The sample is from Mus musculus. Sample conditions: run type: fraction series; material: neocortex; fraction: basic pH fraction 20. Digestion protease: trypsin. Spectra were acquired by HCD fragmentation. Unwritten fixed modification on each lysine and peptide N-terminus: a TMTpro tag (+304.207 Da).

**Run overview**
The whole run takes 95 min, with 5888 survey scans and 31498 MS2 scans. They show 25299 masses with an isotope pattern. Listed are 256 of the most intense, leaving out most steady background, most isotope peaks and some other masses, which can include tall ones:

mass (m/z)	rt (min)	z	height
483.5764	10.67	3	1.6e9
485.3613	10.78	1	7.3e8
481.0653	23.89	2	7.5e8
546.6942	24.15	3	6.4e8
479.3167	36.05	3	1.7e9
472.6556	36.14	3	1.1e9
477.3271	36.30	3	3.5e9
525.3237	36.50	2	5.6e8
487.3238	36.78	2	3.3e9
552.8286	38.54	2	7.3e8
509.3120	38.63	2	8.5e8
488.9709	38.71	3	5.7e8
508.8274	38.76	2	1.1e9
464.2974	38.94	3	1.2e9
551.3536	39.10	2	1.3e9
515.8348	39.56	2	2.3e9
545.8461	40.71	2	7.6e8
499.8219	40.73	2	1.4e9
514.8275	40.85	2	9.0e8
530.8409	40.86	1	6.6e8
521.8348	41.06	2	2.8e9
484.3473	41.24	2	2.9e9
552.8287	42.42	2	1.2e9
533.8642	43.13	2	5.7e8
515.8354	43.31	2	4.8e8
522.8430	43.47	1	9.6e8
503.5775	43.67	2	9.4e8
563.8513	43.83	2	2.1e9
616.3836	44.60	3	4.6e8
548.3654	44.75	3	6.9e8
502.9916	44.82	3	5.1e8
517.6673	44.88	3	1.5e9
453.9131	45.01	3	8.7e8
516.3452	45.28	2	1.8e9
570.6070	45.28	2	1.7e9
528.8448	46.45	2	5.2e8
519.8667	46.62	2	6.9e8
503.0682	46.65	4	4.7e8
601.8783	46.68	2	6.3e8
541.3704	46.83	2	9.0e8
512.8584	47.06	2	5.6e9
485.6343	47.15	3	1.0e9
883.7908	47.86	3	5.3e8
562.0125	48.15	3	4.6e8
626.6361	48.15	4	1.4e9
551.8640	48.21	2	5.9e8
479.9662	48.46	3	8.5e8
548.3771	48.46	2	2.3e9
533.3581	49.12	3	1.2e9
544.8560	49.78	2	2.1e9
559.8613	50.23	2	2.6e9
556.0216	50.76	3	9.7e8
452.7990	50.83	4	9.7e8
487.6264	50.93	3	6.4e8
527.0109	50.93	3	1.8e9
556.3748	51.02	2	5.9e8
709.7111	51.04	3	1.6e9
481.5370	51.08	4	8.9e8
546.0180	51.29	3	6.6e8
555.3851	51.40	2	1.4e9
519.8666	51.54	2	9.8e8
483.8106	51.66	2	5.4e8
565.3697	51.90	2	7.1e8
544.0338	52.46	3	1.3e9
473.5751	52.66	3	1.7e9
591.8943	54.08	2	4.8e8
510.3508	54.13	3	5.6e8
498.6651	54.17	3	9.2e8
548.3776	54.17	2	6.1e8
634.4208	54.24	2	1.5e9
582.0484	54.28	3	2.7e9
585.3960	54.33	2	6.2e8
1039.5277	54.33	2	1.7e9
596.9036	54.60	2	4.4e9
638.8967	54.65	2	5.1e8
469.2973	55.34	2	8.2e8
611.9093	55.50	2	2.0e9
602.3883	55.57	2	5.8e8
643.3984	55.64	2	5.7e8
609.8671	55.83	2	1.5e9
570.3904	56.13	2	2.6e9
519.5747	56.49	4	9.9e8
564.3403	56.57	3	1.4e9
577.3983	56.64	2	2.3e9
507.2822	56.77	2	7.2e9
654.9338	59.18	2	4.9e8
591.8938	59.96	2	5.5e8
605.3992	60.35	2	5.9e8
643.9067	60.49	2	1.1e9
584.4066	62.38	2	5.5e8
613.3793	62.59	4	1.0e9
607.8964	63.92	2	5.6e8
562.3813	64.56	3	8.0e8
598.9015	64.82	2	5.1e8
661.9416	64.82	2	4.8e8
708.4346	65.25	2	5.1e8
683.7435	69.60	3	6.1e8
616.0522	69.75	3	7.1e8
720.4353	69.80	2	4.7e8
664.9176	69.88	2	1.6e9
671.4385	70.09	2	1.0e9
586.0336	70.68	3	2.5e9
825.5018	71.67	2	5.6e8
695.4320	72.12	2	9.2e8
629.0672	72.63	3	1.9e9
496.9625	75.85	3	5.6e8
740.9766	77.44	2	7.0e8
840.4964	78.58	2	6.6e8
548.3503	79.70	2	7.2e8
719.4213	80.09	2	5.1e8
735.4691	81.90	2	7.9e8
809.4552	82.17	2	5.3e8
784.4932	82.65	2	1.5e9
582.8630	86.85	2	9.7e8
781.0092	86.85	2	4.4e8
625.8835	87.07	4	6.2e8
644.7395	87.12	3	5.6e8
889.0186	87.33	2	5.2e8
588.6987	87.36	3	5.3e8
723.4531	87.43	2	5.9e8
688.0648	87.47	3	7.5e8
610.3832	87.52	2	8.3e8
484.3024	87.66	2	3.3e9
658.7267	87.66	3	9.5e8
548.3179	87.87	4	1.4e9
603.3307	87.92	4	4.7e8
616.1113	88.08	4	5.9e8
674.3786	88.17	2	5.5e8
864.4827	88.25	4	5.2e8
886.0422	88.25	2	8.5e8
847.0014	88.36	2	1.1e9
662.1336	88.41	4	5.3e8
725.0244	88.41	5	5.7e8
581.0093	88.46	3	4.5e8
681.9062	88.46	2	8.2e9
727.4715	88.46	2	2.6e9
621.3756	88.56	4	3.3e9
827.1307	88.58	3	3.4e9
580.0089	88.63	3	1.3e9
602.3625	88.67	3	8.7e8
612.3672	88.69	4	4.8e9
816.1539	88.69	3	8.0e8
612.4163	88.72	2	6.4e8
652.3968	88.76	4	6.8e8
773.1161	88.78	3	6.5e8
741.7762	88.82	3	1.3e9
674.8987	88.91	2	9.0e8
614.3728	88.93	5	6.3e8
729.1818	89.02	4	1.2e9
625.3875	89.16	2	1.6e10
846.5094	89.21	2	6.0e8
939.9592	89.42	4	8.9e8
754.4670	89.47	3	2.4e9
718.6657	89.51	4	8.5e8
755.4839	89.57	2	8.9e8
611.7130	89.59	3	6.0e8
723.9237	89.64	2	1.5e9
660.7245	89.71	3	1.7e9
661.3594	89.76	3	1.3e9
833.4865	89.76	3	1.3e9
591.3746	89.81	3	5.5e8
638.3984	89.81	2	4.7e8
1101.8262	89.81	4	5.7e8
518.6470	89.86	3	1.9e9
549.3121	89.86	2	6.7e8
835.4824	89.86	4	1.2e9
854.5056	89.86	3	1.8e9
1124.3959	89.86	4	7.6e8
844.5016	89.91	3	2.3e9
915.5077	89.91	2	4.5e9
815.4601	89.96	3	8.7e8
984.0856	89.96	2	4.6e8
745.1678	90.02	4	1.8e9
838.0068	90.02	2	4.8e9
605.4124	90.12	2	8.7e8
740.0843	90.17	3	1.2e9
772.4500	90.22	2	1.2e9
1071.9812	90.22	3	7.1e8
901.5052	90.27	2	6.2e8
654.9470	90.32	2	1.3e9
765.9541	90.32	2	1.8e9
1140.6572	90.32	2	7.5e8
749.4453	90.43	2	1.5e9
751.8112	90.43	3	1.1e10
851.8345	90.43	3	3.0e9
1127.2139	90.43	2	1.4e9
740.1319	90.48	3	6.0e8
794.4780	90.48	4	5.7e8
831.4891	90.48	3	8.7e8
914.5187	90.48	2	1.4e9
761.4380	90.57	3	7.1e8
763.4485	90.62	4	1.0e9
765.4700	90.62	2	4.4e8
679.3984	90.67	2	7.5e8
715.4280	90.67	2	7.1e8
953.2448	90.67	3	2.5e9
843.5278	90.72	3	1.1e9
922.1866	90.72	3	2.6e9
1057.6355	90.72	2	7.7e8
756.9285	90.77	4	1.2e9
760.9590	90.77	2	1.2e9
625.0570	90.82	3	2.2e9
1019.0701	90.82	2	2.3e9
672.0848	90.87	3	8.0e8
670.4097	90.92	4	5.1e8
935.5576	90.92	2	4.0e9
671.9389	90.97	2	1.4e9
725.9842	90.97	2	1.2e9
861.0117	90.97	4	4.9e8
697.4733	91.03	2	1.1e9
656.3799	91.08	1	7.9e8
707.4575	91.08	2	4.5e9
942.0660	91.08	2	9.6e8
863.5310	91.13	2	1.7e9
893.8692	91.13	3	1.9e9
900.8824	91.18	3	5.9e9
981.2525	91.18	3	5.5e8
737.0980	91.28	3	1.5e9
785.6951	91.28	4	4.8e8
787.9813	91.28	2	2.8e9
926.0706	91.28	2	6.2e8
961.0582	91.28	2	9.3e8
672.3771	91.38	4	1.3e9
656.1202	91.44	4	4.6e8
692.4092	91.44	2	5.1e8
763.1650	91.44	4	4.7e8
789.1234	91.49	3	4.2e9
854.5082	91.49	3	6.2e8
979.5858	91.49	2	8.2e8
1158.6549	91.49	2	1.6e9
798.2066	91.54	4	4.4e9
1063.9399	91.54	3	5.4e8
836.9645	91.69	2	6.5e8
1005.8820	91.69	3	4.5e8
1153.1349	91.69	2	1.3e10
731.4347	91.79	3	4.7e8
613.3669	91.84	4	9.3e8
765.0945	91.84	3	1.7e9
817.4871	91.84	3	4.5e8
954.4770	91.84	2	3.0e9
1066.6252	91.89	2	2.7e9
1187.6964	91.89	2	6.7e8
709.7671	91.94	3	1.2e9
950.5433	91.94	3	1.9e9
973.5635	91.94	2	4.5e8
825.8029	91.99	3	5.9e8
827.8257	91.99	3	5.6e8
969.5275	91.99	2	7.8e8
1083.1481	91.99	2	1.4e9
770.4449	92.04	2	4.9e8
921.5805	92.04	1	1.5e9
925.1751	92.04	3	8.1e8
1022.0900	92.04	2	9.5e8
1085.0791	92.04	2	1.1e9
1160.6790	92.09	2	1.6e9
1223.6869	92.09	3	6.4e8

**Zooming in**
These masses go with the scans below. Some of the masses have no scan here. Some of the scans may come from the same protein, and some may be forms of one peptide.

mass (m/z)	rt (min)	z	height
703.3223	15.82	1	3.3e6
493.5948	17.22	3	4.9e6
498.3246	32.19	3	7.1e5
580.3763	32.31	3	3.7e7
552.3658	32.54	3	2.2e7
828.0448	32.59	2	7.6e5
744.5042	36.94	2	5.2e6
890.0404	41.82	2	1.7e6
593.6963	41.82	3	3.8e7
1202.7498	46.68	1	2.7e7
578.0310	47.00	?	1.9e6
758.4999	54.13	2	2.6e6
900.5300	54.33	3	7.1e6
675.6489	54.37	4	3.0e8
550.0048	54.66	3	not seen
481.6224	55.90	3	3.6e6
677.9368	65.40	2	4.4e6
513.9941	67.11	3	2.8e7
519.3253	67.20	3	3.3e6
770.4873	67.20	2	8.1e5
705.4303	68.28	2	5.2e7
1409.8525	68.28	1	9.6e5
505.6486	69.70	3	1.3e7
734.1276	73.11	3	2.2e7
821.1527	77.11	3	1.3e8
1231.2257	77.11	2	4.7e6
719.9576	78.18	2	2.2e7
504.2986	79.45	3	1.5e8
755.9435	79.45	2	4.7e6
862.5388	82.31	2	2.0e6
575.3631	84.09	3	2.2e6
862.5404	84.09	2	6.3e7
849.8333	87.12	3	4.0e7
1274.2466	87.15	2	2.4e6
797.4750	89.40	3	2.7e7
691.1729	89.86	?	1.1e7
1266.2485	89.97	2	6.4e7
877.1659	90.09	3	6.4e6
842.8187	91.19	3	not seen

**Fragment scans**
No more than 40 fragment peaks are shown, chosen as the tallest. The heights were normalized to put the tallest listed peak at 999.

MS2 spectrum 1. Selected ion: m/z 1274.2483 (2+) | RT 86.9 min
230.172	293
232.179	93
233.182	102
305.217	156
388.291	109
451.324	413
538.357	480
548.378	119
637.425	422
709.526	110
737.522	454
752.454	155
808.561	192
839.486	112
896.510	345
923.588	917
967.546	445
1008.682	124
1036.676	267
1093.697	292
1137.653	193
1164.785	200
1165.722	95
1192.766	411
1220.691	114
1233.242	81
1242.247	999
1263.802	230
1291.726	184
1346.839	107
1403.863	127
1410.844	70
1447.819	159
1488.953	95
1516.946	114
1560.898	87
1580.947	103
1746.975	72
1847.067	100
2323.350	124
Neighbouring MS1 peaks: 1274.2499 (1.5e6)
Peak annotations: {"451.32": "y1", "538.36": "y2", "637.43": "y3", "752.45": "y4", "839.49": "y5", "896.51": "y6", "967.55": "y7", "1137.65": "y9", "737.52": "b1", "808.56": "b2", "923.59": "b3", "1036.68": "b4", "1093.70": "b5", "1192.77": "b6", "1263.80": "b7", "1410.84": "b8", "1580.95": "b10", "1220.69": "y10-CH4SO", "1291.73": "y11-CH4SO", "1447.82": "y13-CH4SO", "1560.90": "y14-CH4SO", "1746.98": "y16-CH4SO", "1346.84": "b8-CH4SO", "1403.86": "b9-CH4SO", "1516.95": "b10-CH4SO", "1847.07": "b14-CH4SO", "709.53": "a1", "1008.68": "a4", "1242.25": "precursor-CH4SO^2", "305.22": "intact tag"}
Possible sequences: {"KADIGVAM[Oxidation]GIAGSDVSK": "secure, 99%"}
From: Sodium/potassium-transporting ATPase subunit alpha-3 (Atp1a3, Q6PIC6)

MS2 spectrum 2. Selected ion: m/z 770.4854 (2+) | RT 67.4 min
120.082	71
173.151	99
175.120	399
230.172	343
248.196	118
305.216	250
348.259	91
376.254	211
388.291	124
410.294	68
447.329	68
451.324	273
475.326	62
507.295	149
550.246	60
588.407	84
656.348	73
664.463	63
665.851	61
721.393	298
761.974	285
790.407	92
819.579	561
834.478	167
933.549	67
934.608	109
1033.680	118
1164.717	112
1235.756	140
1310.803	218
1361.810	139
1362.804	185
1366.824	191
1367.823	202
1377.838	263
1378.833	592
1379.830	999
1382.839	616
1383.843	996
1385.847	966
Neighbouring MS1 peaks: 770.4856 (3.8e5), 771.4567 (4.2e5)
Peak annotations: {"175.12": "y1", "819.58": "y4", "410.29": "y4^2", "934.61": "y5", "1033.68": "y6", "1164.72": "y7", "376.25": "b1", "507.30": "b2", "721.39": "b4", "834.48": "b5", "933.55": "b6", "348.26": "a1", "761.97": "precursor-NH3^2", "305.22": "intact tag"}
Possible sequences: {"AMVDIVKR": "secure, 99%"}
From: Metabotropic glutamate receptor 5 (Grm5, Q3UVX5)

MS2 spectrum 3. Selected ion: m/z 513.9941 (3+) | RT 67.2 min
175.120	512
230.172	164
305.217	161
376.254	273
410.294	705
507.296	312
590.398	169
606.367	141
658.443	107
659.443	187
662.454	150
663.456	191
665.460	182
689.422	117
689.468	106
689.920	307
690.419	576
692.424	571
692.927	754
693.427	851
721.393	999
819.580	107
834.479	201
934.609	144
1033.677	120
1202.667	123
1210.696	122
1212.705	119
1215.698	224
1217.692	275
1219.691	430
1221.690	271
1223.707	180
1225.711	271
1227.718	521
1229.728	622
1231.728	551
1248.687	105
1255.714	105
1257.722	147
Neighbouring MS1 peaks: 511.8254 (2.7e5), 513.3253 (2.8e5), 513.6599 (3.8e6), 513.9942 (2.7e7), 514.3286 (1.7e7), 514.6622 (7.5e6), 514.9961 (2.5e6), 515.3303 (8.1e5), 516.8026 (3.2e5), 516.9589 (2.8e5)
The same neutral mass as scan 2, in a different charge state and at about the same time. Recurring here: scan 2's b2, b4, b5, y1, y4, y4^2, y5 and y6.
Peak annotations: {"175.12": "y1", "819.58": "y4", "410.29": "y4^2", "934.61": "y5", "1033.68": "y6", "376.25": "b1", "507.30": "b2", "606.37": "b3", "721.39": "b4", "834.48": "b5", "590.40": "y2-NH3", "689.47": "y3-NH3", "305.22": "intact tag"}
Possible sequences: {"AMVDIVKR": "secure, 99%"}
From: Metabotropic glutamate receptor 5 (Grm5, Q3UVX5)

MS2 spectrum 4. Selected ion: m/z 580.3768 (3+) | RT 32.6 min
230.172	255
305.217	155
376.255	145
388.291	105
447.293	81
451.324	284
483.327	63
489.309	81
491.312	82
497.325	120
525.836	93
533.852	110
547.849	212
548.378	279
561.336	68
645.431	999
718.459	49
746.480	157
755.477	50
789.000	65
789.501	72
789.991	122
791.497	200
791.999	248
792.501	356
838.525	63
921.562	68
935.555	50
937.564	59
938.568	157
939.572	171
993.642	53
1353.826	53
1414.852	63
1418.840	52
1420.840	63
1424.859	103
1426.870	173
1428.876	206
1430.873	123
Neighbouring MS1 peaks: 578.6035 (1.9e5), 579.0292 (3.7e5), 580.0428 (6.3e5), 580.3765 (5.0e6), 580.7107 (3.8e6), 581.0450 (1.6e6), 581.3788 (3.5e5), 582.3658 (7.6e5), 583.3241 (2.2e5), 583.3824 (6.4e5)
Peak annotations: {"451.32": "y1", "548.38": "y2", "645.43": "y3", "746.48": "y4", "376.26": "b1", "447.29": "b2", "561.34": "b3", "993.64": "b4", "497.33": "b4^2", "547.85": "b5^2", "305.22": "intact tag"}
Possible sequences: {"AANKTPPK": "secure, 99%"}
From: Tubulin polymerization-promoting protein (Tppp, Q7TQD2)

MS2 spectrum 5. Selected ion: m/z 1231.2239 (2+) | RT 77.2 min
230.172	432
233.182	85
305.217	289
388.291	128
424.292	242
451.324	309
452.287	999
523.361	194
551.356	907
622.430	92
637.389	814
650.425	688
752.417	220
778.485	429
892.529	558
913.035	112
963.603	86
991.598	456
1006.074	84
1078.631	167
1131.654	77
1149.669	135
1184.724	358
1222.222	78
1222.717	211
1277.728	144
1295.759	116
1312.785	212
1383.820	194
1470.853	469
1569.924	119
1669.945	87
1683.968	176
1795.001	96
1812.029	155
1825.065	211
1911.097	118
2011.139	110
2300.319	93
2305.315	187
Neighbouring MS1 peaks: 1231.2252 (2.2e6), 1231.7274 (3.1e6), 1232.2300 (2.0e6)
Peak annotations: {"451.32": "y1", "637.39": "y3", "752.42": "y4", "1184.72": "y5", "1312.79": "y6", "1383.82": "y7", "1470.85": "y8", "1569.92": "y9", "1683.97": "y10", "1812.03": "y11", "1911.10": "y12", "452.29": "b1", "551.36": "b2", "650.43": "b3", "778.49": "b4", "892.53": "b5", "991.60": "b6", "1078.63": "b7", "1149.67": "b8", "1277.73": "b9", "1825.07": "b11", "913.04": "b11^2", "2011.14": "b13", "1006.07": "b13^2", "1295.76": "y6-NH3", "1795.00": "y11-NH3", "1131.65": "b8-H2O", "424.29": "a1", "523.36": "a2", "622.43": "a3", "963.60": "a6", "1222.22": "precursor-H2O^2", "1222.72": "precursor-NH3^2", "305.22": "intact tag"}
Possible sequences: {"FVVQNVSAQKDGEK": "secure, 99%"}
From: Heat shock protein 105 kDa (Hsph1, Q61699)

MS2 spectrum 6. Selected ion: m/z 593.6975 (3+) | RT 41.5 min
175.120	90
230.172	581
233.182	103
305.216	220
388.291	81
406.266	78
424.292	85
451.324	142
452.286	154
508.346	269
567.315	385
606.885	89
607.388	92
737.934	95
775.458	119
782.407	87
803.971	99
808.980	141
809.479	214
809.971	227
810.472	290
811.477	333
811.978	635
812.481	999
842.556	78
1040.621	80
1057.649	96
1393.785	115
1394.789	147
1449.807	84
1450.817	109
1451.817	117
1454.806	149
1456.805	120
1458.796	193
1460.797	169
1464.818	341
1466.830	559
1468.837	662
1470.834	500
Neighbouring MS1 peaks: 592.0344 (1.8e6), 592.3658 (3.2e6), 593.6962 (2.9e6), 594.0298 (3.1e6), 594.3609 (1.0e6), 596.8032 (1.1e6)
Peak annotations: {"451.32": "y1", "508.35": "y2", "606.89": "y6^2", "452.29": "b1", "567.32": "b2", "782.41": "b4", "424.29": "a1", "305.22": "intact tag", "607.39": "y6^2 iso1"}
Possible sequences: {"FDQSGKGK": "probable, 90%"}
From: Tubulin polymerization-promoting protein (Tppp, Q7TQD2)

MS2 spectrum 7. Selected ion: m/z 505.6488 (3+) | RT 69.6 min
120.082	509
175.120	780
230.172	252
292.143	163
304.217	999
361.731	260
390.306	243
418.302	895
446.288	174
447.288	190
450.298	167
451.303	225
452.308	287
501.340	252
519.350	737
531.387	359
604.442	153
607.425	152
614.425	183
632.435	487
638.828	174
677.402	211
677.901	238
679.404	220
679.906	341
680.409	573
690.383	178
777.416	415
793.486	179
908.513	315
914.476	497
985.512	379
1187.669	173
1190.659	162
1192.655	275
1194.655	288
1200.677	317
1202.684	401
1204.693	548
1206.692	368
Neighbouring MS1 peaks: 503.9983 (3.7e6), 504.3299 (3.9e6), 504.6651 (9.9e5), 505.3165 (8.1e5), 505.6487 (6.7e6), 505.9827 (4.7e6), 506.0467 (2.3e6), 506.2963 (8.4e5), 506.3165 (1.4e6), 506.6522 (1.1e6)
Peak annotations: {"175.12": "y1", "607.43": "y2", "304.22": "y2^2", "361.73": "y3^2", "418.30": "b1", "531.39": "b2", "793.49": "b4", "908.51": "b5", "390.31": "a1", "120.08": "immonium F"}
Possible sequences: {"ILFDDKR": "secure, 98%"}
From: 3'-5' RNA helicase YTHDC2 (Ythdc2, B2RR83)

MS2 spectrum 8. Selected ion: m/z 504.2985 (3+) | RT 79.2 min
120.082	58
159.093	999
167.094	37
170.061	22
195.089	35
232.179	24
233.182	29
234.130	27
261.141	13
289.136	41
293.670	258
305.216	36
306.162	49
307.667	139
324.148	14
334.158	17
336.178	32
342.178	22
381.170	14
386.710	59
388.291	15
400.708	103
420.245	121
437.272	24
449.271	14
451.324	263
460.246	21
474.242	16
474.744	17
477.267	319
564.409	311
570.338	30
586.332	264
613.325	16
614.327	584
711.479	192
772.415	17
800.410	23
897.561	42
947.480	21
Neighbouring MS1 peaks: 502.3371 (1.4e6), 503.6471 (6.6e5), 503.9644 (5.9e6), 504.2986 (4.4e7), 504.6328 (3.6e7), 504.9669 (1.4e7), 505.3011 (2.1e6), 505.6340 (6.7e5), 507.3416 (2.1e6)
Peak annotations: {"451.32": "y1", "564.41": "y2", "711.48": "y3", "897.56": "y4", "420.25": "b1", "477.27": "b2", "614.33": "b3", "307.67": "b3^2", "800.41": "b4", "400.71": "b4^2", "947.48": "b5", "474.24": "b5^2", "449.27": "a2", "586.33": "a3", "772.42": "a4", "167.09": "int(GH-CO)", "195.09": "int(GH)", "306.16": "int(WF-CO)", "324.15": "int(HW)", "334.16": "int(WF)", "381.17": "int(GHW)", "120.08": "immonium F", "159.09": "immonium W", "305.22": "intact tag", "474.74": "b5^2 iso1"}
Possible sequences: {"DGHWFLK": "secure, 99%"}
From: Disks large-associated protein 1 (Dlgap1, Q9D415)

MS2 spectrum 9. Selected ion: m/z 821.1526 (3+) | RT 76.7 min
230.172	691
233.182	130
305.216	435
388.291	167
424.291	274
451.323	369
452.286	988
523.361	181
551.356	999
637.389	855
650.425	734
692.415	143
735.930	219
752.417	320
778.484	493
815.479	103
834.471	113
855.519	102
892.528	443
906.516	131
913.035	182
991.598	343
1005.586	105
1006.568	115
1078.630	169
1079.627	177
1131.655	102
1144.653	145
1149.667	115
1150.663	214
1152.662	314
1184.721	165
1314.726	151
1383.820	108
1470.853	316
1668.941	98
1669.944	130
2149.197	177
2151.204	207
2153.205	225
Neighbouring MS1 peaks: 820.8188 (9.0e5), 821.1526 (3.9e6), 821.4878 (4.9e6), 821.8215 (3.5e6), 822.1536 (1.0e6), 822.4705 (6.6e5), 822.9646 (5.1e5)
The same neutral mass as scan 5, in a different charge state and at about the same time. The peaks in common include that scan's b8, b11^2, y1, y3, y4, y5, y7 and y8.
Peak annotations: {"451.32": "y1", "637.39": "y3", "752.42": "y4", "1184.72": "y5", "1383.82": "y7", "692.42": "y7^2", "1470.85": "y8", "735.93": "y8^2", "906.52": "y11^2", "1005.59": "y13^2", "452.29": "b1", "551.36": "b2", "650.43": "b3", "778.48": "b4", "892.53": "b5", "991.60": "b6", "1078.63": "b7", "1149.67": "b8", "855.52": "b10^2", "913.04": "b11^2", "1131.66": "b8-H2O", "424.29": "a1", "523.36": "a2", "815.48": "precursor-NH3^3", "305.22": "intact tag", "1079.63": "b7 iso1"}
Possible sequences: {"FVVQNVSAQKDGEK": "secure, 99%"}
From: Heat shock protein 105 kDa (Hsph1, Q61699)

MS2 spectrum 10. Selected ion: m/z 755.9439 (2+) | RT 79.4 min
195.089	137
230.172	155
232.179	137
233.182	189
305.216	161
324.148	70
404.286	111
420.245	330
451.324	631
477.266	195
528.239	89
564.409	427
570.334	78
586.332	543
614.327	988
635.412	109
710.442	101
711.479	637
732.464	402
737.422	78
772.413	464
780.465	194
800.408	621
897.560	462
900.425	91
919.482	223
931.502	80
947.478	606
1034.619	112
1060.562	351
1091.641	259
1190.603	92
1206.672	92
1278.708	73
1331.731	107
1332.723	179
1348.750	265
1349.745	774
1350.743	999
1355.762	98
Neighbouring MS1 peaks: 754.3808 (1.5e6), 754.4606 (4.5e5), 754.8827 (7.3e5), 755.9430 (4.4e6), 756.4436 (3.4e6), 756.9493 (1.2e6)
Same neutral mass as scan 8, at another charge and at about the same time. The peaks in common include that scan's b2, b3, b4, b5, y1, y2, y3 and y4.
Peak annotations: {"451.32": "y1", "564.41": "y2", "711.48": "y3", "897.56": "y4", "1034.62": "y5", "1091.64": "y6", "420.25": "b1", "477.27": "b2", "614.33": "b3", "800.41": "b4", "947.48": "b5", "1060.56": "b6", "586.33": "a3", "772.41": "a4", "919.48": "a5", "195.09": "int(GH)", "324.15": "int(HW)", "528.24": "int(GHWF)", "305.22": "intact tag"}
Possible sequences: {"DGHWFLK": "secure, 99%"}
From: Disks large-associated protein 1 (Dlgap1, Q9D415)

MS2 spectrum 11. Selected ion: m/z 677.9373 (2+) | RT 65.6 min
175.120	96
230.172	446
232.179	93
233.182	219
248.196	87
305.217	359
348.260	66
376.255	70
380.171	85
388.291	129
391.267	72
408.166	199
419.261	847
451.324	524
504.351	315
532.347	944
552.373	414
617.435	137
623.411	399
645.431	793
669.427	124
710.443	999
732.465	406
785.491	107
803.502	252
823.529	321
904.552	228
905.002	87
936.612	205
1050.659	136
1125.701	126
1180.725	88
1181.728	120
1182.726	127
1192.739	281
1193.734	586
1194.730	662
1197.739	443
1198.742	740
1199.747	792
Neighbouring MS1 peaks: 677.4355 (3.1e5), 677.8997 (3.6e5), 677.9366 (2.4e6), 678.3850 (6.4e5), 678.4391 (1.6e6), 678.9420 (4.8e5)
Peak annotations: {"451.32": "y1", "552.37": "y2", "623.41": "y3", "710.44": "y4", "823.53": "y5", "936.61": "y6", "419.26": "b1", "532.35": "b2", "645.43": "b3", "732.47": "b4", "803.50": "b5", "904.55": "b6", "785.49": "b5-H2O", "391.27": "a1", "504.35": "a2", "617.44": "a3", "669.43": "precursor-NH3^2", "305.22": "intact tag"}
Possible sequences: {"NLISATK": "secure, 99%"}
From: Rho GTPase-activating protein 10 (Arhgap10, Q6Y5D8)

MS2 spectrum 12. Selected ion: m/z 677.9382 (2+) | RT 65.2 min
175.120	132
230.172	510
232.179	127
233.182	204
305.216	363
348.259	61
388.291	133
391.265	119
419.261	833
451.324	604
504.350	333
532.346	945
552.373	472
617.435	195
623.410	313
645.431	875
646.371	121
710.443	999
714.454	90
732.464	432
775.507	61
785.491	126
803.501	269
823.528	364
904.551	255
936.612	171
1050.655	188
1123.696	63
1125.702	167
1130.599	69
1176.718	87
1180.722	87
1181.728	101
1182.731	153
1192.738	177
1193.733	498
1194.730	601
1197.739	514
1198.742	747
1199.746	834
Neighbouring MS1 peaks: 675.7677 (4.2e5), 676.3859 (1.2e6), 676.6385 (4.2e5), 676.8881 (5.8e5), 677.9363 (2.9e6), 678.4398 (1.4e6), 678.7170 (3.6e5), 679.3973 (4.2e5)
The same precursor as scan 11 and at about the same time. Shared peaks include that scan's b5, b6, y1, y2, y3, y4, y5 and y6.
Peak annotations: {"451.32": "y1", "552.37": "y2", "623.41": "y3", "710.44": "y4", "823.53": "y5", "936.61": "y6", "419.26": "b1", "532.35": "b2", "645.43": "b3", "732.46": "b4", "803.50": "b5", "904.55": "b6", "714.45": "b4-H2O", "785.49": "b5-H2O", "391.27": "a1", "504.35": "a2", "617.44": "a3", "775.51": "a5", "305.22": "intact tag"}
Possible sequences: {"NLISATK": "secure, 99%"}
From: Rho GTPase-activating protein 10 (Arhgap10, Q6Y5D8)

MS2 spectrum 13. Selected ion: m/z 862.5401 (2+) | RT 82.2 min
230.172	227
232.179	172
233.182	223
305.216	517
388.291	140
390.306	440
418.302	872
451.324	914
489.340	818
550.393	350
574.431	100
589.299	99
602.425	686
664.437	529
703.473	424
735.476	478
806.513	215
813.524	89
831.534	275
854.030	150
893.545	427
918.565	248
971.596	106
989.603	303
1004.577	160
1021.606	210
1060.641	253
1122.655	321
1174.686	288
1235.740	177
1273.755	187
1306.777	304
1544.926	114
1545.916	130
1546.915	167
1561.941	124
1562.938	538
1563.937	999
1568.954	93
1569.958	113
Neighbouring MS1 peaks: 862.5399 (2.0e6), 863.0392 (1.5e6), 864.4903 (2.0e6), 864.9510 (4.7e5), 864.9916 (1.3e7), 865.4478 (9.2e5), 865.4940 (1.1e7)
Peak annotations: {"451.32": "y1", "550.39": "y2", "664.44": "y3", "735.48": "y4", "806.51": "y5", "893.55": "y6", "1021.61": "y7", "1122.66": "y8", "1235.74": "y9", "1306.78": "y10", "418.30": "b1", "489.34": "b2", "602.43": "b3", "703.47": "b4", "831.53": "b5", "918.57": "b6", "989.60": "b7", "1060.64": "b8", "1174.69": "b9", "1273.76": "b10", "1004.58": "y7-NH3", "813.52": "b5-H2O", "971.60": "b7-H2O", "390.31": "a1", "574.43": "a3", "854.03": "precursor-NH3^2", "305.22": "intact tag"}
Possible sequences: {"IALTQSAANVK": "secure, 99%"}
From: Homer protein homolog 2 (Homer2, Q9QWW1)

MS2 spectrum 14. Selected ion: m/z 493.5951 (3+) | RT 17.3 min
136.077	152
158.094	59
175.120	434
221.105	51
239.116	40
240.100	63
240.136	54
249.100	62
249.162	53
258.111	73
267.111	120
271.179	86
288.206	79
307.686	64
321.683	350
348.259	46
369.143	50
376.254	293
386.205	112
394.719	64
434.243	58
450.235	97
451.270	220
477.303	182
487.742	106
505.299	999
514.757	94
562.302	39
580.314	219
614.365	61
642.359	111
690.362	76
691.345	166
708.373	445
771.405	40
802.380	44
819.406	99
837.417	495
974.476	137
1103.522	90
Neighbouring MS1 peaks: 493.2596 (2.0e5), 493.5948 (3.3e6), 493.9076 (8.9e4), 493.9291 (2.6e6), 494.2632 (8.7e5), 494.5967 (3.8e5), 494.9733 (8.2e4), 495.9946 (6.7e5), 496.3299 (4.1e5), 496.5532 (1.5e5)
Peak annotations: {"175.12": "y1", "288.21": "y2", "451.27": "y3", "580.31": "y4", "708.37": "y5", "837.42": "y6", "974.48": "y7", "487.74": "y7^2", "1103.52": "y8", "376.25": "b1", "505.30": "b2", "642.36": "b3", "321.68": "b3^2", "771.41": "b4", "386.21": "b4^2", "450.24": "b5^2", "514.76": "b6^2", "158.09": "y1-NH3", "271.18": "y2-NH3", "434.24": "y3-NH3", "562.30": "y4-H2O", "690.36": "y5-H2O", "691.35": "y5-NH3", "819.41": "y6-H2O", "348.26": "a1", "477.30": "a2", "614.37": "a3", "239.12": "int(EH-CO)", "240.10": "int(EQ-H2O)", "249.10": "int(EH-H2O)", "258.11": "int(EQ)", "267.11": "int(EH)", "136.08": "immonium Y"}
Possible sequences: {"AEHEQEYIR": "secure, 99%"}
From: non-specific serine/threonine protein kinase (Tnik, B2RQ80)

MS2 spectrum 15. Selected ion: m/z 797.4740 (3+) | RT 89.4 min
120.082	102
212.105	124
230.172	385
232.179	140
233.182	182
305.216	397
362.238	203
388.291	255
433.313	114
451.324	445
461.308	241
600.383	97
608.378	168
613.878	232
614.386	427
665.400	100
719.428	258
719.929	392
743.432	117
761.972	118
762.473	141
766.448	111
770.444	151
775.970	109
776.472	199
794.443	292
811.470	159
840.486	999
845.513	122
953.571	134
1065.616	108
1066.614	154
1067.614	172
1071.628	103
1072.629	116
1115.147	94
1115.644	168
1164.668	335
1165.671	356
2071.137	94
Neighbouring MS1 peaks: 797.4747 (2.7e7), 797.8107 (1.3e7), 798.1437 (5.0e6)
Peak annotations: {"451.32": "y1", "614.39": "y2", "743.43": "y3", "840.49": "y4", "953.57": "y5", "1067.61": "y6", "1164.67": "y7", "362.24": "b1", "461.31": "b2", "608.38": "b3", "665.40": "b4", "794.44": "b5", "613.88": "b6^2", "719.43": "b8^2", "775.97": "b9^2", "433.31": "a2", "766.45": "a5", "212.11": "int(PN)", "120.08": "immonium F", "305.22": "intact tag", "719.93": "b8^2 iso1", "776.47": "b9^2 iso1", "1165.67": "y7 iso1"}
Possible sequences: {"GVFGEKPNLPEYK": "secure, 99%"}
From: Voltage-gated inwardly rectifying potassium channel KCNH3 (Kcnh3, Q9WVJ0)

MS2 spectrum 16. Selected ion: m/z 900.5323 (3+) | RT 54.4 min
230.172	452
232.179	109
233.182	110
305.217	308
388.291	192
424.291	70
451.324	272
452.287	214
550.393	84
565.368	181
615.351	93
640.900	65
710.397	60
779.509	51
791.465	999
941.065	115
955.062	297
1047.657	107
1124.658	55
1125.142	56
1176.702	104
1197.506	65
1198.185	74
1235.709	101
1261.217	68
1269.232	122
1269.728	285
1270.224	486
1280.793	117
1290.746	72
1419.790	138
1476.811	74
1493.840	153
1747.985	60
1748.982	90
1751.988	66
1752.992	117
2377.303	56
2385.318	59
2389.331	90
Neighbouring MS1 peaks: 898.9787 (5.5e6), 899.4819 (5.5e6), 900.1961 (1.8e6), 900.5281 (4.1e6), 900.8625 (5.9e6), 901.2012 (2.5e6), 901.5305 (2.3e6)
Peak annotations: {"451.32": "y1", "565.37": "y2", "791.47": "y4", "1280.79": "y6", "640.90": "y6^2", "1124.66": "y11^2", "452.29": "b1", "615.35": "b2", "1047.66": "b3", "1176.70": "b4", "1290.75": "b5", "1419.79": "b6", "710.40": "b6^2", "1476.81": "b7", "955.06": "b8^2", "1125.14": "b11^2", "424.29": "a1", "305.22": "intact tag"}
Possible sequences: {"FYKENEGKPENK": "secure, 99%"}
From: Transcription elongation factor A protein-like 5 (Tceal5, Q8CCT4)

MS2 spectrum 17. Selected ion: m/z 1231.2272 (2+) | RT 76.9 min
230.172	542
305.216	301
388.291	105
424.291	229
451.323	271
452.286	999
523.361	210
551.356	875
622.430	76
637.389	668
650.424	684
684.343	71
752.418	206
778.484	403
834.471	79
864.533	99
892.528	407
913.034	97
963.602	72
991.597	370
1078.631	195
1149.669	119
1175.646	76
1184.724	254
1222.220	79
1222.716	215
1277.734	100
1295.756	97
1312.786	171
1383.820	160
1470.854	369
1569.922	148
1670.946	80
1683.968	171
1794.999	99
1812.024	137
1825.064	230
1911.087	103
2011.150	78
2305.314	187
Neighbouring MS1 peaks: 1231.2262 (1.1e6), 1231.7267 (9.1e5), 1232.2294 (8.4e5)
Same neutral mass as scan 9, in a different charge state and at about the same time. Recurring here: that scan's b8, b11^2, y1, y3, y4, y5, y7 and y8.
Peak annotations: {"451.32": "y1", "637.39": "y3", "752.42": "y4", "1184.72": "y5", "1312.79": "y6", "1383.82": "y7", "1470.85": "y8", "1569.92": "y9", "1683.97": "y10", "1812.02": "y11", "1911.09": "y12", "452.29": "b1", "551.36": "b2", "650.42": "b3", "778.48": "b4", "892.53": "b5", "991.60": "b6", "1078.63": "b7", "1149.67": "b8", "1277.73": "b9", "1825.06": "b11", "913.03": "b11^2", "1295.76": "y6-NH3", "1795.00": "y11-NH3", "424.29": "a1", "523.36": "a2", "622.43": "a3", "864.53": "a5", "963.60": "a6", "1222.22": "precursor-H2O^2", "1222.72": "precursor-NH3^2", "305.22": "intact tag"}
Possible sequences: {"FVVQNVSAQKDGEK": "secure, 99%"}
From: Heat shock protein 105 kDa (Hsph1, Q61699)

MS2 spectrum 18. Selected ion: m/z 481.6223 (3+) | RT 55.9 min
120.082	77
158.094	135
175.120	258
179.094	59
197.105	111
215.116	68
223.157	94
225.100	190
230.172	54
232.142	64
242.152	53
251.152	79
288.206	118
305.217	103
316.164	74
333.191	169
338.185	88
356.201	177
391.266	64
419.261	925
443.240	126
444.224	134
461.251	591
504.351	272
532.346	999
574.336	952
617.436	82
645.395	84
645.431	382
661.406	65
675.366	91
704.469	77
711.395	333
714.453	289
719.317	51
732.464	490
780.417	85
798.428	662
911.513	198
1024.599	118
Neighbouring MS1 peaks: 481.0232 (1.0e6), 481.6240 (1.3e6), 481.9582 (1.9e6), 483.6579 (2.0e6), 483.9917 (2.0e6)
Peak annotations: {"175.12": "y1", "232.14": "y2", "333.19": "y3", "461.25": "y4", "574.34": "y5", "711.40": "y6", "356.20": "y6^2", "798.43": "y7", "911.51": "y8", "1024.60": "y9", "419.26": "b1", "532.35": "b2", "645.43": "b3", "732.46": "b4", "158.09": "y1-NH3", "215.12": "y2-NH3", "316.16": "y3-NH3", "443.24": "y4-H2O", "444.22": "y4-NH3", "780.42": "y7-H2O", "714.45": "b4-H2O", "391.27": "a1", "504.35": "a2", "617.44": "a3", "704.47": "a4", "197.11": "int(SH-CO)", "223.16": "int(HL-CO)", "225.10": "int(SH)", "242.15": "int(LQ)", "251.15": "int(HL)", "338.19": "int(LSH)", "305.22": "intact tag"}
Possible sequences: {"NLLSHLQTGR": "secure, 99%"}
From: Midasin (Mdn1, A2ANY6)

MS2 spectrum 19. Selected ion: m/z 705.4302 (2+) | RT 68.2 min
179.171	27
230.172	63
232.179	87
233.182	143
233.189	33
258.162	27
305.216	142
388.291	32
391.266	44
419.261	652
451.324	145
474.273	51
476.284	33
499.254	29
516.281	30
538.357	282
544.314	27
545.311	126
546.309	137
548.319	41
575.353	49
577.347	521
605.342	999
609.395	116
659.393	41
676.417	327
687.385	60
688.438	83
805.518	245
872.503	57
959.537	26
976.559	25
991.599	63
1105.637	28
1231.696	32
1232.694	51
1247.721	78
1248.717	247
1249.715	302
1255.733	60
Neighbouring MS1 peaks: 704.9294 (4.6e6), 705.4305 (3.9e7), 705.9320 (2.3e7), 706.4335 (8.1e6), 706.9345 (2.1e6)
Peak annotations: {"451.32": "y1", "538.36": "y2", "609.40": "y3", "805.52": "y5", "991.60": "y6", "419.26": "b1", "605.34": "b2", "872.50": "b5", "959.54": "b6", "688.44": "y4-H2O", "687.39": "b3-NH3", "391.27": "a1", "577.35": "a2", "676.42": "a3", "305.22": "intact tag"}
Possible sequences: {"NWVPASK": "probable, 95%"}
From: Homer protein homolog 2 (Homer2, Q9QWW1)

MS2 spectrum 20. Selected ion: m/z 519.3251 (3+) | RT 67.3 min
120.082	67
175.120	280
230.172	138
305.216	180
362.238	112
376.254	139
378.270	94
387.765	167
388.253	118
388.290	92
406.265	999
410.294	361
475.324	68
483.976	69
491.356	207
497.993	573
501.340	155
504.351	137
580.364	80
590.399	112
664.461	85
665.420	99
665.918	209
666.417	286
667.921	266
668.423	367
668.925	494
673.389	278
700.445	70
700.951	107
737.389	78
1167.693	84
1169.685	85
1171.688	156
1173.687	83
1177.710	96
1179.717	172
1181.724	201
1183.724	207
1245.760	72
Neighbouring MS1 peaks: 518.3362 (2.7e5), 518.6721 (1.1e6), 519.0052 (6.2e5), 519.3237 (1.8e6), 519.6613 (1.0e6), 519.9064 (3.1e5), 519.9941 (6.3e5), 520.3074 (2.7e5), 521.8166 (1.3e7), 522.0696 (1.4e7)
Relative to scan 3, the neutral mass is about 15.99 Da heavier. Recurring here: scan 3's b1, y1 and y4^2. Moved by the same mass: scan 3's b4 to 737.39.
Peak annotations: {"175.12": "y1", "410.29": "y4^2", "376.25": "b1", "737.39": "b4", "590.40": "y2-NH3", "305.22": "intact tag"}
Possible sequences: {"AM[Oxidation]VDIVKR": "probable, 90%"}
From: Metabotropic glutamate receptor 5 (Grm5, Q3UVX5)

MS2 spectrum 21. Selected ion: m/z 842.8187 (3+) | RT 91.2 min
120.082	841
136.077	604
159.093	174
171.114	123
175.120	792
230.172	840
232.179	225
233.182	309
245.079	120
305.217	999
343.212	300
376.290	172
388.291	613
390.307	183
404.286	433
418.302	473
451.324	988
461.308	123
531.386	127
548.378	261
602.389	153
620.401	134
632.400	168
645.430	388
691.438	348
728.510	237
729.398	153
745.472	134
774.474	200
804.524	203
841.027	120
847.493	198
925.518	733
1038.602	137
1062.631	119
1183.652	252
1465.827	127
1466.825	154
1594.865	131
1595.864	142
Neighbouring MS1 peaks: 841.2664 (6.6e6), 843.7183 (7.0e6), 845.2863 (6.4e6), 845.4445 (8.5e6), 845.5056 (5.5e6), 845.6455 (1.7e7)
Peak annotations: {"175.12": "y1", "1465.83": "y10", "1594.87": "y11", "418.30": "b1", "620.40": "b3", "691.44": "b4", "804.52": "b5", "602.39": "b3-H2O", "390.31": "a1", "159.09": "immonium W", "305.22": "intact tag", "1466.83": "y10 iso1", "1595.86": "y11 iso1"}
Possible sequences: {"LTTALQESAASVEQWKR": "probable, 90%"}
From: Homer protein homolog 2 (Homer2, Q9QWW1)

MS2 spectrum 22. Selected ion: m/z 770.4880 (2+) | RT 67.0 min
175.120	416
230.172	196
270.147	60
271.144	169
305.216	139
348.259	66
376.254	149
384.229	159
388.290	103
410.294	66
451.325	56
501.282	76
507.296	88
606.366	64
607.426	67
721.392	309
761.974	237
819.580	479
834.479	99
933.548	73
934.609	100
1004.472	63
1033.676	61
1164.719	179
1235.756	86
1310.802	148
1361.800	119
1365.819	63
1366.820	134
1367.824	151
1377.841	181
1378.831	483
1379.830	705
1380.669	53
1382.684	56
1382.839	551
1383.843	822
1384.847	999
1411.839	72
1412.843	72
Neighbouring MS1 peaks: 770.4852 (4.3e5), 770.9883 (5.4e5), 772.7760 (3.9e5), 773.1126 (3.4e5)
Same neutral mass as scan 3, in a different charge state and at about the same time. Shared peaks include scan 3's b3, b4, b5, y1, y4, y4^2, y5 and y6.
Peak annotations: {"175.12": "y1", "607.43": "y2", "819.58": "y4", "410.29": "y4^2", "934.61": "y5", "1033.68": "y6", "1164.72": "y7", "376.25": "b1", "507.30": "b2", "606.37": "b3", "721.39": "b4", "834.48": "b5", "933.55": "b6", "348.26": "a1", "761.97": "precursor-NH3^2", "305.22": "intact tag"}
Possible sequences: {"AMVDIVKR": "secure, 99%"}
From: Metabotropic glutamate receptor 5 (Grm5, Q3UVX5)

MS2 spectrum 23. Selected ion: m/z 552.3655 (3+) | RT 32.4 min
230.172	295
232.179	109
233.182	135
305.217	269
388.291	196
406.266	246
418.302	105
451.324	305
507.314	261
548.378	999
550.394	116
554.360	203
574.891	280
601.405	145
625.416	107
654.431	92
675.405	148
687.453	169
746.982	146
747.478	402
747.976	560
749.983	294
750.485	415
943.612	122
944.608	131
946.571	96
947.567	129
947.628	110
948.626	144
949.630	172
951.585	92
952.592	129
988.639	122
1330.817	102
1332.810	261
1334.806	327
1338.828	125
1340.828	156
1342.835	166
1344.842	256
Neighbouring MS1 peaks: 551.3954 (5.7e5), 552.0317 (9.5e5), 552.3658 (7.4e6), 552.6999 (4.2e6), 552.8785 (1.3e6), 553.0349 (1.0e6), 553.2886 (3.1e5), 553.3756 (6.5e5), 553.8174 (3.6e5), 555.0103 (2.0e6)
Peak annotations: {"451.32": "y1", "548.38": "y2", "574.89": "y5^2", "625.42": "y6^2", "406.27": "b1", "507.31": "b2", "675.41": "b4", "554.36": "b5^2", "601.41": "int(PAK)", "305.22": "intact tag"}
Possible sequences: {"TTPAKPK": "secure, 99%"}
From: Cytospin-B (Specc1, Q5SXY1)

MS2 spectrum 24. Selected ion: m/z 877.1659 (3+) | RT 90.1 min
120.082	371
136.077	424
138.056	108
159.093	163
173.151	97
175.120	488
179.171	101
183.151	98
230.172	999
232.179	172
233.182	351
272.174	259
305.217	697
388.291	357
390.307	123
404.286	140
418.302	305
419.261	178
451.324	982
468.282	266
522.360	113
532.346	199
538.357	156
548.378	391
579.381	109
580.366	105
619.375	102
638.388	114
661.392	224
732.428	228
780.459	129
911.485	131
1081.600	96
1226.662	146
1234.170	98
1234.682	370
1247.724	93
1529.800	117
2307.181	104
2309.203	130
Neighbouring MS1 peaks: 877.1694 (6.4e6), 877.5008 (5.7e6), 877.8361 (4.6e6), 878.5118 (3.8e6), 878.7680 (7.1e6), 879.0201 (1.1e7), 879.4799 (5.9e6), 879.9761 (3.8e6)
Peak annotations: {"451.32": "y1", "579.38": "y2", "780.46": "y5", "1247.72": "y10", "1081.60": "y19^2", "468.28": "b1", "638.39": "b3", "911.49": "b6", "1226.66": "b9", "619.38": "y3-NH3", "136.08": "immonium Y", "305.22": "intact tag"}
Possible sequences: {"YGISGELAMRPVASLSGGQK": "probable, 90%"}
From: ATP-binding cassette sub-family F member 3 (Abcf3, Q8K268)

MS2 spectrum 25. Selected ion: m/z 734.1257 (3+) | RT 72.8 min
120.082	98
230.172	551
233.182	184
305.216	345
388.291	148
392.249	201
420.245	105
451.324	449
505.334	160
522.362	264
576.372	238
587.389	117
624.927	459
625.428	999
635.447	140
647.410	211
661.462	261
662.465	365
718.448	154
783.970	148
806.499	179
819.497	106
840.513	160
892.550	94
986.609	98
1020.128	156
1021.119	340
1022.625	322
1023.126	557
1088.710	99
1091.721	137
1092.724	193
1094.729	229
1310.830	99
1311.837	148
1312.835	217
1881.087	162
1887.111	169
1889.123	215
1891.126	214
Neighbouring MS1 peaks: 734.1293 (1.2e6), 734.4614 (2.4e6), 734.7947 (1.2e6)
Peak annotations: {"451.32": "y1", "522.36": "y2", "635.45": "y3", "892.55": "y5", "392.25": "b1", "505.33": "b2", "576.37": "b3", "647.41": "b4", "718.45": "b5", "819.50": "b6", "305.22": "intact tag"}
Possible sequences: {"SLAAATGKQELAK": "secure, 99%"}
From: Somatostatin (Sst, P60041)

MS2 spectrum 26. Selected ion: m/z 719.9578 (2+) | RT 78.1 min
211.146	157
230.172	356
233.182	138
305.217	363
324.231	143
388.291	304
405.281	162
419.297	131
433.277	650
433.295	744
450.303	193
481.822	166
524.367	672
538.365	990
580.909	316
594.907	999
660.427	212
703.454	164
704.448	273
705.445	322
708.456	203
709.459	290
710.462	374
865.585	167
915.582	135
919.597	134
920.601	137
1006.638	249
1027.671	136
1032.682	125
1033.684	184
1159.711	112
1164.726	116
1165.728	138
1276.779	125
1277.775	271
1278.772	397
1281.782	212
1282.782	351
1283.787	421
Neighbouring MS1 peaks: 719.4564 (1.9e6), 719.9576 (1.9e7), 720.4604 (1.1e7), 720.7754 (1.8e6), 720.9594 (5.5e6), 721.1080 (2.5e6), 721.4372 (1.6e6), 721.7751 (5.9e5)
Peak annotations: {"1006.64": "y6", "433.28": "b1", "865.59": "b2", "538.37": "b4^2", "594.91": "b5^2", "660.43": "b6^2", "405.28": "a1", "324.23": "int(PIL)", "305.22": "intact tag"}
Possible sequences: {"QKPILMT": "probable, 95%"}
From: Uncharacterized protein KIAA0930 homolog (Q3UE31)

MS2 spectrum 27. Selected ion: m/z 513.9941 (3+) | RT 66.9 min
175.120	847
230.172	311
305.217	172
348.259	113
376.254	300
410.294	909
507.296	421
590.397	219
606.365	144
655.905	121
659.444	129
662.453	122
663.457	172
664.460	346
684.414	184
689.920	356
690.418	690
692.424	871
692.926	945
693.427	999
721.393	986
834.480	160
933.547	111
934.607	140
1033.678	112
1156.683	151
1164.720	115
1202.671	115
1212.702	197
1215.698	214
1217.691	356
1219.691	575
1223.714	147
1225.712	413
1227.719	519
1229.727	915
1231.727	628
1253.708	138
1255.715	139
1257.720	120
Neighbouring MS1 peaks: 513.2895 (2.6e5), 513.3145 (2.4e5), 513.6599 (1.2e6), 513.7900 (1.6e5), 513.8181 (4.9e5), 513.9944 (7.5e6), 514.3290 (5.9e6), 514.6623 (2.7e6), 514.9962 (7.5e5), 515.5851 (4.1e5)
Same precursor as scan 3 and at about the same time. The peaks in common include that scan's b2, b3, b4, b5, y1, y4^2, y5 and y6.
Peak annotations: {"175.12": "y1", "410.29": "y4^2", "934.61": "y5", "1033.68": "y6", "1164.72": "y7", "376.25": "b1", "507.30": "b2", "606.37": "b3", "721.39": "b4", "834.48": "b5", "933.55": "b6", "590.40": "y2-NH3", "348.26": "a1", "305.22": "intact tag"}
Possible sequences: {"AMVDIVKR": "secure, 99%"}
From: Metabotropic glutamate receptor 5 (Grm5, Q3UVX5)

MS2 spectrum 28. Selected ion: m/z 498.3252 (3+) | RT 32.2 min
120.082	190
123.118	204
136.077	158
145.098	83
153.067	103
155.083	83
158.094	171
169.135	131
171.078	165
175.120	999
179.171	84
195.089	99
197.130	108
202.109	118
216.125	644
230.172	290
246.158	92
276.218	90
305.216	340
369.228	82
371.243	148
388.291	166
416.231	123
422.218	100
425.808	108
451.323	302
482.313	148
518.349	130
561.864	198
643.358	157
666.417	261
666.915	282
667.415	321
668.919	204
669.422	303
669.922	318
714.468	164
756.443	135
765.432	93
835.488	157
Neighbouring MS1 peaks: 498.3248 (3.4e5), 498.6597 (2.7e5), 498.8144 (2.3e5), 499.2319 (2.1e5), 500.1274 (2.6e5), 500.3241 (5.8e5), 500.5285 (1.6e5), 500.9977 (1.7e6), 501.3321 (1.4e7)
Peak annotations: {"175.12": "y1", "371.24": "y3", "643.36": "y6", "756.44": "y7", "425.81": "b2^2", "518.35": "b4^2", "561.86": "b5^2", "158.09": "y1-NH3", "305.22": "intact tag"}
Possible sequences: {"KIGQSPVR": "secure, 98%"}
From: Lambda-crystallin homolog (Cryl1, Q99KP3)

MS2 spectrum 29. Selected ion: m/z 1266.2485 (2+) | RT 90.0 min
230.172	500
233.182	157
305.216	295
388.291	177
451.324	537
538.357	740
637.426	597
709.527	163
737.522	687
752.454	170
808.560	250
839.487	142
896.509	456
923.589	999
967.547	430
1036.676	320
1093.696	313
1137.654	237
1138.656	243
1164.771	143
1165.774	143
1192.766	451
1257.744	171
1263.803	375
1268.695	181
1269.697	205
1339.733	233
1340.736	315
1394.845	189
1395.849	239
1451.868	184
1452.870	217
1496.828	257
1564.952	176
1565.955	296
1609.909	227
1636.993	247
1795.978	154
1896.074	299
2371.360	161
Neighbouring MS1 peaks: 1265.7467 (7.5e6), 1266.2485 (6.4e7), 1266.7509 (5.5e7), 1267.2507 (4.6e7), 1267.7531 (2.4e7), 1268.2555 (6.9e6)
Against scan 1, the neutral mass is about 16.00 Da lighter. Shared peaks include scan 1's y1, y2, y3, y4, y5, y6, y7 and y9. Shifted by that mass: that scan's b8 to 1394.85, b10 to 1564.95.
Peak annotations: {"451.32": "y1", "538.36": "y2", "637.43": "y3", "752.45": "y4", "839.49": "y5", "896.51": "y6", "967.55": "y7", "1137.65": "y9", "1268.70": "y10", "1339.73": "y11", "737.52": "b1", "808.56": "b2", "923.59": "b3", "1036.68": "b4", "1093.70": "b5", "1192.77": "b6", "1263.80": "b7", "1394.85": "b8", "1451.87": "b9", "1564.95": "b10", "709.53": "a1", "1164.77": "a6", "1257.74": "precursor-NH3^2", "305.22": "intact tag", "1138.66": "y9 iso1", "1165.77": "a6 iso1", "1269.70": "y10 iso1", "1340.74": "y11 iso1", "1395.85": "b8 iso1", "1452.87": "b9 iso1", "1565.96": "b10 iso1"}
Possible sequences: {"KADIGVAMGIAGSDVSK": "secure, 99%"}
From: Sodium/potassium-transporting ATPase subunit alpha-3 (Atp1a3, Q6PIC6)

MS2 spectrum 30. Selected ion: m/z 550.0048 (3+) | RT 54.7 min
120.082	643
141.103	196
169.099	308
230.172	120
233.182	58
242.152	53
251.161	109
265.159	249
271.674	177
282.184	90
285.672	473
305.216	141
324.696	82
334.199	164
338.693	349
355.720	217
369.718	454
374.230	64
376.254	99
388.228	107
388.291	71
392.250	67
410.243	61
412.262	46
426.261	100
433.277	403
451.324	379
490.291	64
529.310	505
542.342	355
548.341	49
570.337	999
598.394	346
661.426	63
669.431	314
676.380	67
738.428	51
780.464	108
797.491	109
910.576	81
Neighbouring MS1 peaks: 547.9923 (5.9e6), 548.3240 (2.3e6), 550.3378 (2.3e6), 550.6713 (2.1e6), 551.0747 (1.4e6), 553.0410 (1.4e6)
Peak annotations: {"451.32": "y1", "598.39": "y2", "669.43": "y3", "797.49": "y4", "910.58": "y5", "376.25": "b1", "433.28": "b2", "570.34": "b3", "285.67": "b3^2", "334.20": "b4^2", "738.43": "b5", "369.72": "b5^2", "426.26": "b6^2", "490.29": "b7^2", "780.46": "y4-NH3", "542.34": "a3", "141.10": "int(PA-CO)", "169.10": "int(PA)", "242.15": "int(LQ)", "282.18": "int(PAL)", "410.24": "int(PALQ)", "120.08": "immonium F", "305.22": "intact tag"}
Possible sequences: {"AGHPALQAFK": "secure, 99%"}
From: Villin-like protein (Vill, Q91YD6)

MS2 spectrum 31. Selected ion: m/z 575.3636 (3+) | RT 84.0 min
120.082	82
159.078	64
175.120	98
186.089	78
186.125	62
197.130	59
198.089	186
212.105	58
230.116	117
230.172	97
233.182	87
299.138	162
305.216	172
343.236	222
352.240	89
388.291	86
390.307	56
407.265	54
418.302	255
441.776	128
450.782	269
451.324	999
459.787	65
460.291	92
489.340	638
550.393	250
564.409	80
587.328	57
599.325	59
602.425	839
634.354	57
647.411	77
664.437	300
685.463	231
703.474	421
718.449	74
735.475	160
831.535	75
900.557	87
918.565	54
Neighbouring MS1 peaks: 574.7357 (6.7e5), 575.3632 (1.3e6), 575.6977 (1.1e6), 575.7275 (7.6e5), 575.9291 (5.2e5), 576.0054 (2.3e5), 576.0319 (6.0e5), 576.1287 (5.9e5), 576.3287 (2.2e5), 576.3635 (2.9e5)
The same neutral mass as scan 13, in a different charge state, but 2 min later. Recurring here: that scan's b3, b4, b5, b6, y1, y2, y3 and y4.
Peak annotations: {"451.32": "y1", "550.39": "y2", "664.44": "y3", "735.48": "y4", "418.30": "b1", "489.34": "b2", "602.43": "b3", "703.47": "b4", "831.54": "b5", "918.57": "b6", "647.41": "y3-NH3", "718.45": "y4-NH3", "685.46": "b4-H2O", "900.56": "b6-H2O", "390.31": "a1", "159.08": "int(SA)", "186.09": "int(AN)", "212.11": "int(TQ-H2O)", "230.12": "int(TQ)", "305.22": "intact tag"}
Possible sequences: {"IALTQSAANVK": "secure, 99%"}
From: Homer protein homolog 2 (Homer2, Q9QWW1)

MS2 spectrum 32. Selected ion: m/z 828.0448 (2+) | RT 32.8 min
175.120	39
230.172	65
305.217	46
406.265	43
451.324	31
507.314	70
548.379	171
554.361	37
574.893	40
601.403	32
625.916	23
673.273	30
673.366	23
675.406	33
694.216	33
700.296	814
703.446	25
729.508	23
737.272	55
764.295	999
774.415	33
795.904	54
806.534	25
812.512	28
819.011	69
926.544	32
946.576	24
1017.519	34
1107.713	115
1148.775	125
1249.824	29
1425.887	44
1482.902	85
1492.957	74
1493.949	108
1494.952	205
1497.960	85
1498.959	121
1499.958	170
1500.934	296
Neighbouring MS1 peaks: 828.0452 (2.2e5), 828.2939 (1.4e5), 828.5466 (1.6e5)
The same neutral mass as scan 23, in a different charge state and at about the same time. Shared peaks include that scan's b1, b2, b4, b5^2, y1, y2 and y5^2.
Peak annotations: {"451.32": "y1", "548.38": "y2", "1148.78": "y5", "574.89": "y5^2", "1249.82": "y6", "406.27": "b1", "507.31": "b2", "675.41": "b4", "1107.71": "b5", "554.36": "b5^2", "305.22": "intact tag"}
Possible sequences: {"TTPAKPK": "probable, 95%"}
From: Cytospin-B (Specc1, Q5SXY1)

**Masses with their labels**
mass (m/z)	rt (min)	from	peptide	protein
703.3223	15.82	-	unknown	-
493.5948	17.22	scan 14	AEHEQEYIR	Tnik
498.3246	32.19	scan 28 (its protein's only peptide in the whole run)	KIGQSPVR	Cryl1 (rests on one peptide)
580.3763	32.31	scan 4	AANKTPPK	Tppp
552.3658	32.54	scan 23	TTPAKPK	Specc1
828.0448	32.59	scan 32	TTPAKPK	Specc1
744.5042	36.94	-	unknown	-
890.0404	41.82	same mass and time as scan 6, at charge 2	FDQSGKGK	Tppp
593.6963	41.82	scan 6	FDQSGKGK	Tppp
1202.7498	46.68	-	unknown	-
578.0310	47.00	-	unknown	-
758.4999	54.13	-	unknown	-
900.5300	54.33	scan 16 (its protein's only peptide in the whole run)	FYKENEGKPENK	Tceal5 (rests on one peptide)
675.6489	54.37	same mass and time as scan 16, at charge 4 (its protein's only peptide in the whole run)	FYKENEGKPENK	Tceal5 (rests on one peptide)
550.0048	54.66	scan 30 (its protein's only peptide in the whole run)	AGHPALQAFK	Vill (rests on one peptide)
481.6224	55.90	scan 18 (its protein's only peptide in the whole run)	NLLSHLQTGR	Mdn1 (rests on one peptide)
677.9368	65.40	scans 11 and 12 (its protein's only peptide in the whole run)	NLISATK	Arhgap10 (rests on one peptide)
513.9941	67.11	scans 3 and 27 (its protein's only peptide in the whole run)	AMVDIVKR	Grm5 (rests on one peptide)
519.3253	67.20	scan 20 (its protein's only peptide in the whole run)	AM[Oxidation]VDIVKR	Grm5 (rests on one peptide)
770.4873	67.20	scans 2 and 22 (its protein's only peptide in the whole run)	AMVDIVKR	Grm5 (rests on one peptide)
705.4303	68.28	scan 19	NWVPASK	Homer2
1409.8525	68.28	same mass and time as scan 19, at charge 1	NWVPASK	Homer2
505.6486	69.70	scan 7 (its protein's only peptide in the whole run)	ILFDDKR	Ythdc2 (rests on one peptide)
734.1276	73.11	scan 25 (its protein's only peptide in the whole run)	SLAAATGKQELAK	Sst (rests on one peptide)
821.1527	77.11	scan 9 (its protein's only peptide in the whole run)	FVVQNVSAQKDGEK	Hsph1 (rests on one peptide)
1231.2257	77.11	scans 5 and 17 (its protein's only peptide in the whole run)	FVVQNVSAQKDGEK	Hsph1 (rests on one peptide)
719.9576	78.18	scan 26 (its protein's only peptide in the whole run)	QKPILMT	Uncharacterized protein KIAA0930 homolog (Q3UE31) (rests on one peptide)
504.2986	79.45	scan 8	DGHWFLK	Dlgap1
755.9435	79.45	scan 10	DGHWFLK	Dlgap1
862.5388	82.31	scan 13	IALTQSAANVK	Homer2
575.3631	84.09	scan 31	IALTQSAANVK	Homer2
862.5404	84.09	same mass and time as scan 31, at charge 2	IALTQSAANVK	Homer2
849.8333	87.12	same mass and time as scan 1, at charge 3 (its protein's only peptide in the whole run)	KADIGVAM[Oxidation]GIAGSDVSK	Atp1a3 (rests on one peptide)
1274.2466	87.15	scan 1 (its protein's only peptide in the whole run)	KADIGVAM[Oxidation]GIAGSDVSK	Atp1a3 (rests on one peptide)
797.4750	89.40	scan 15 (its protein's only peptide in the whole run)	GVFGEKPNLPEYK	Kcnh3 (rests on one peptide)
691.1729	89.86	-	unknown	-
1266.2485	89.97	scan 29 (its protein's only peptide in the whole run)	KADIGVAMGIAGSDVSK	Atp1a3 (rests on one peptide)
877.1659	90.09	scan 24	YGISGELAMRPVASLSGGQK	Abcf3
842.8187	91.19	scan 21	LTTALQESAASVEQWKR	Homer2

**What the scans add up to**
- Scans 4 and 6: 2 peptides of Tubulin polymerization-promoting protein (Tppp, Q7TQD2). These scans cover residues 11-18 and 179-186 of its 218 residues.
- Scans 13, 19, 21 and 31: 3 peptides of Homer protein homolog 2 (Homer2, Q9QWW1). These scans cover residues 23-29, 171-181 and 197-213 of its 354 residues.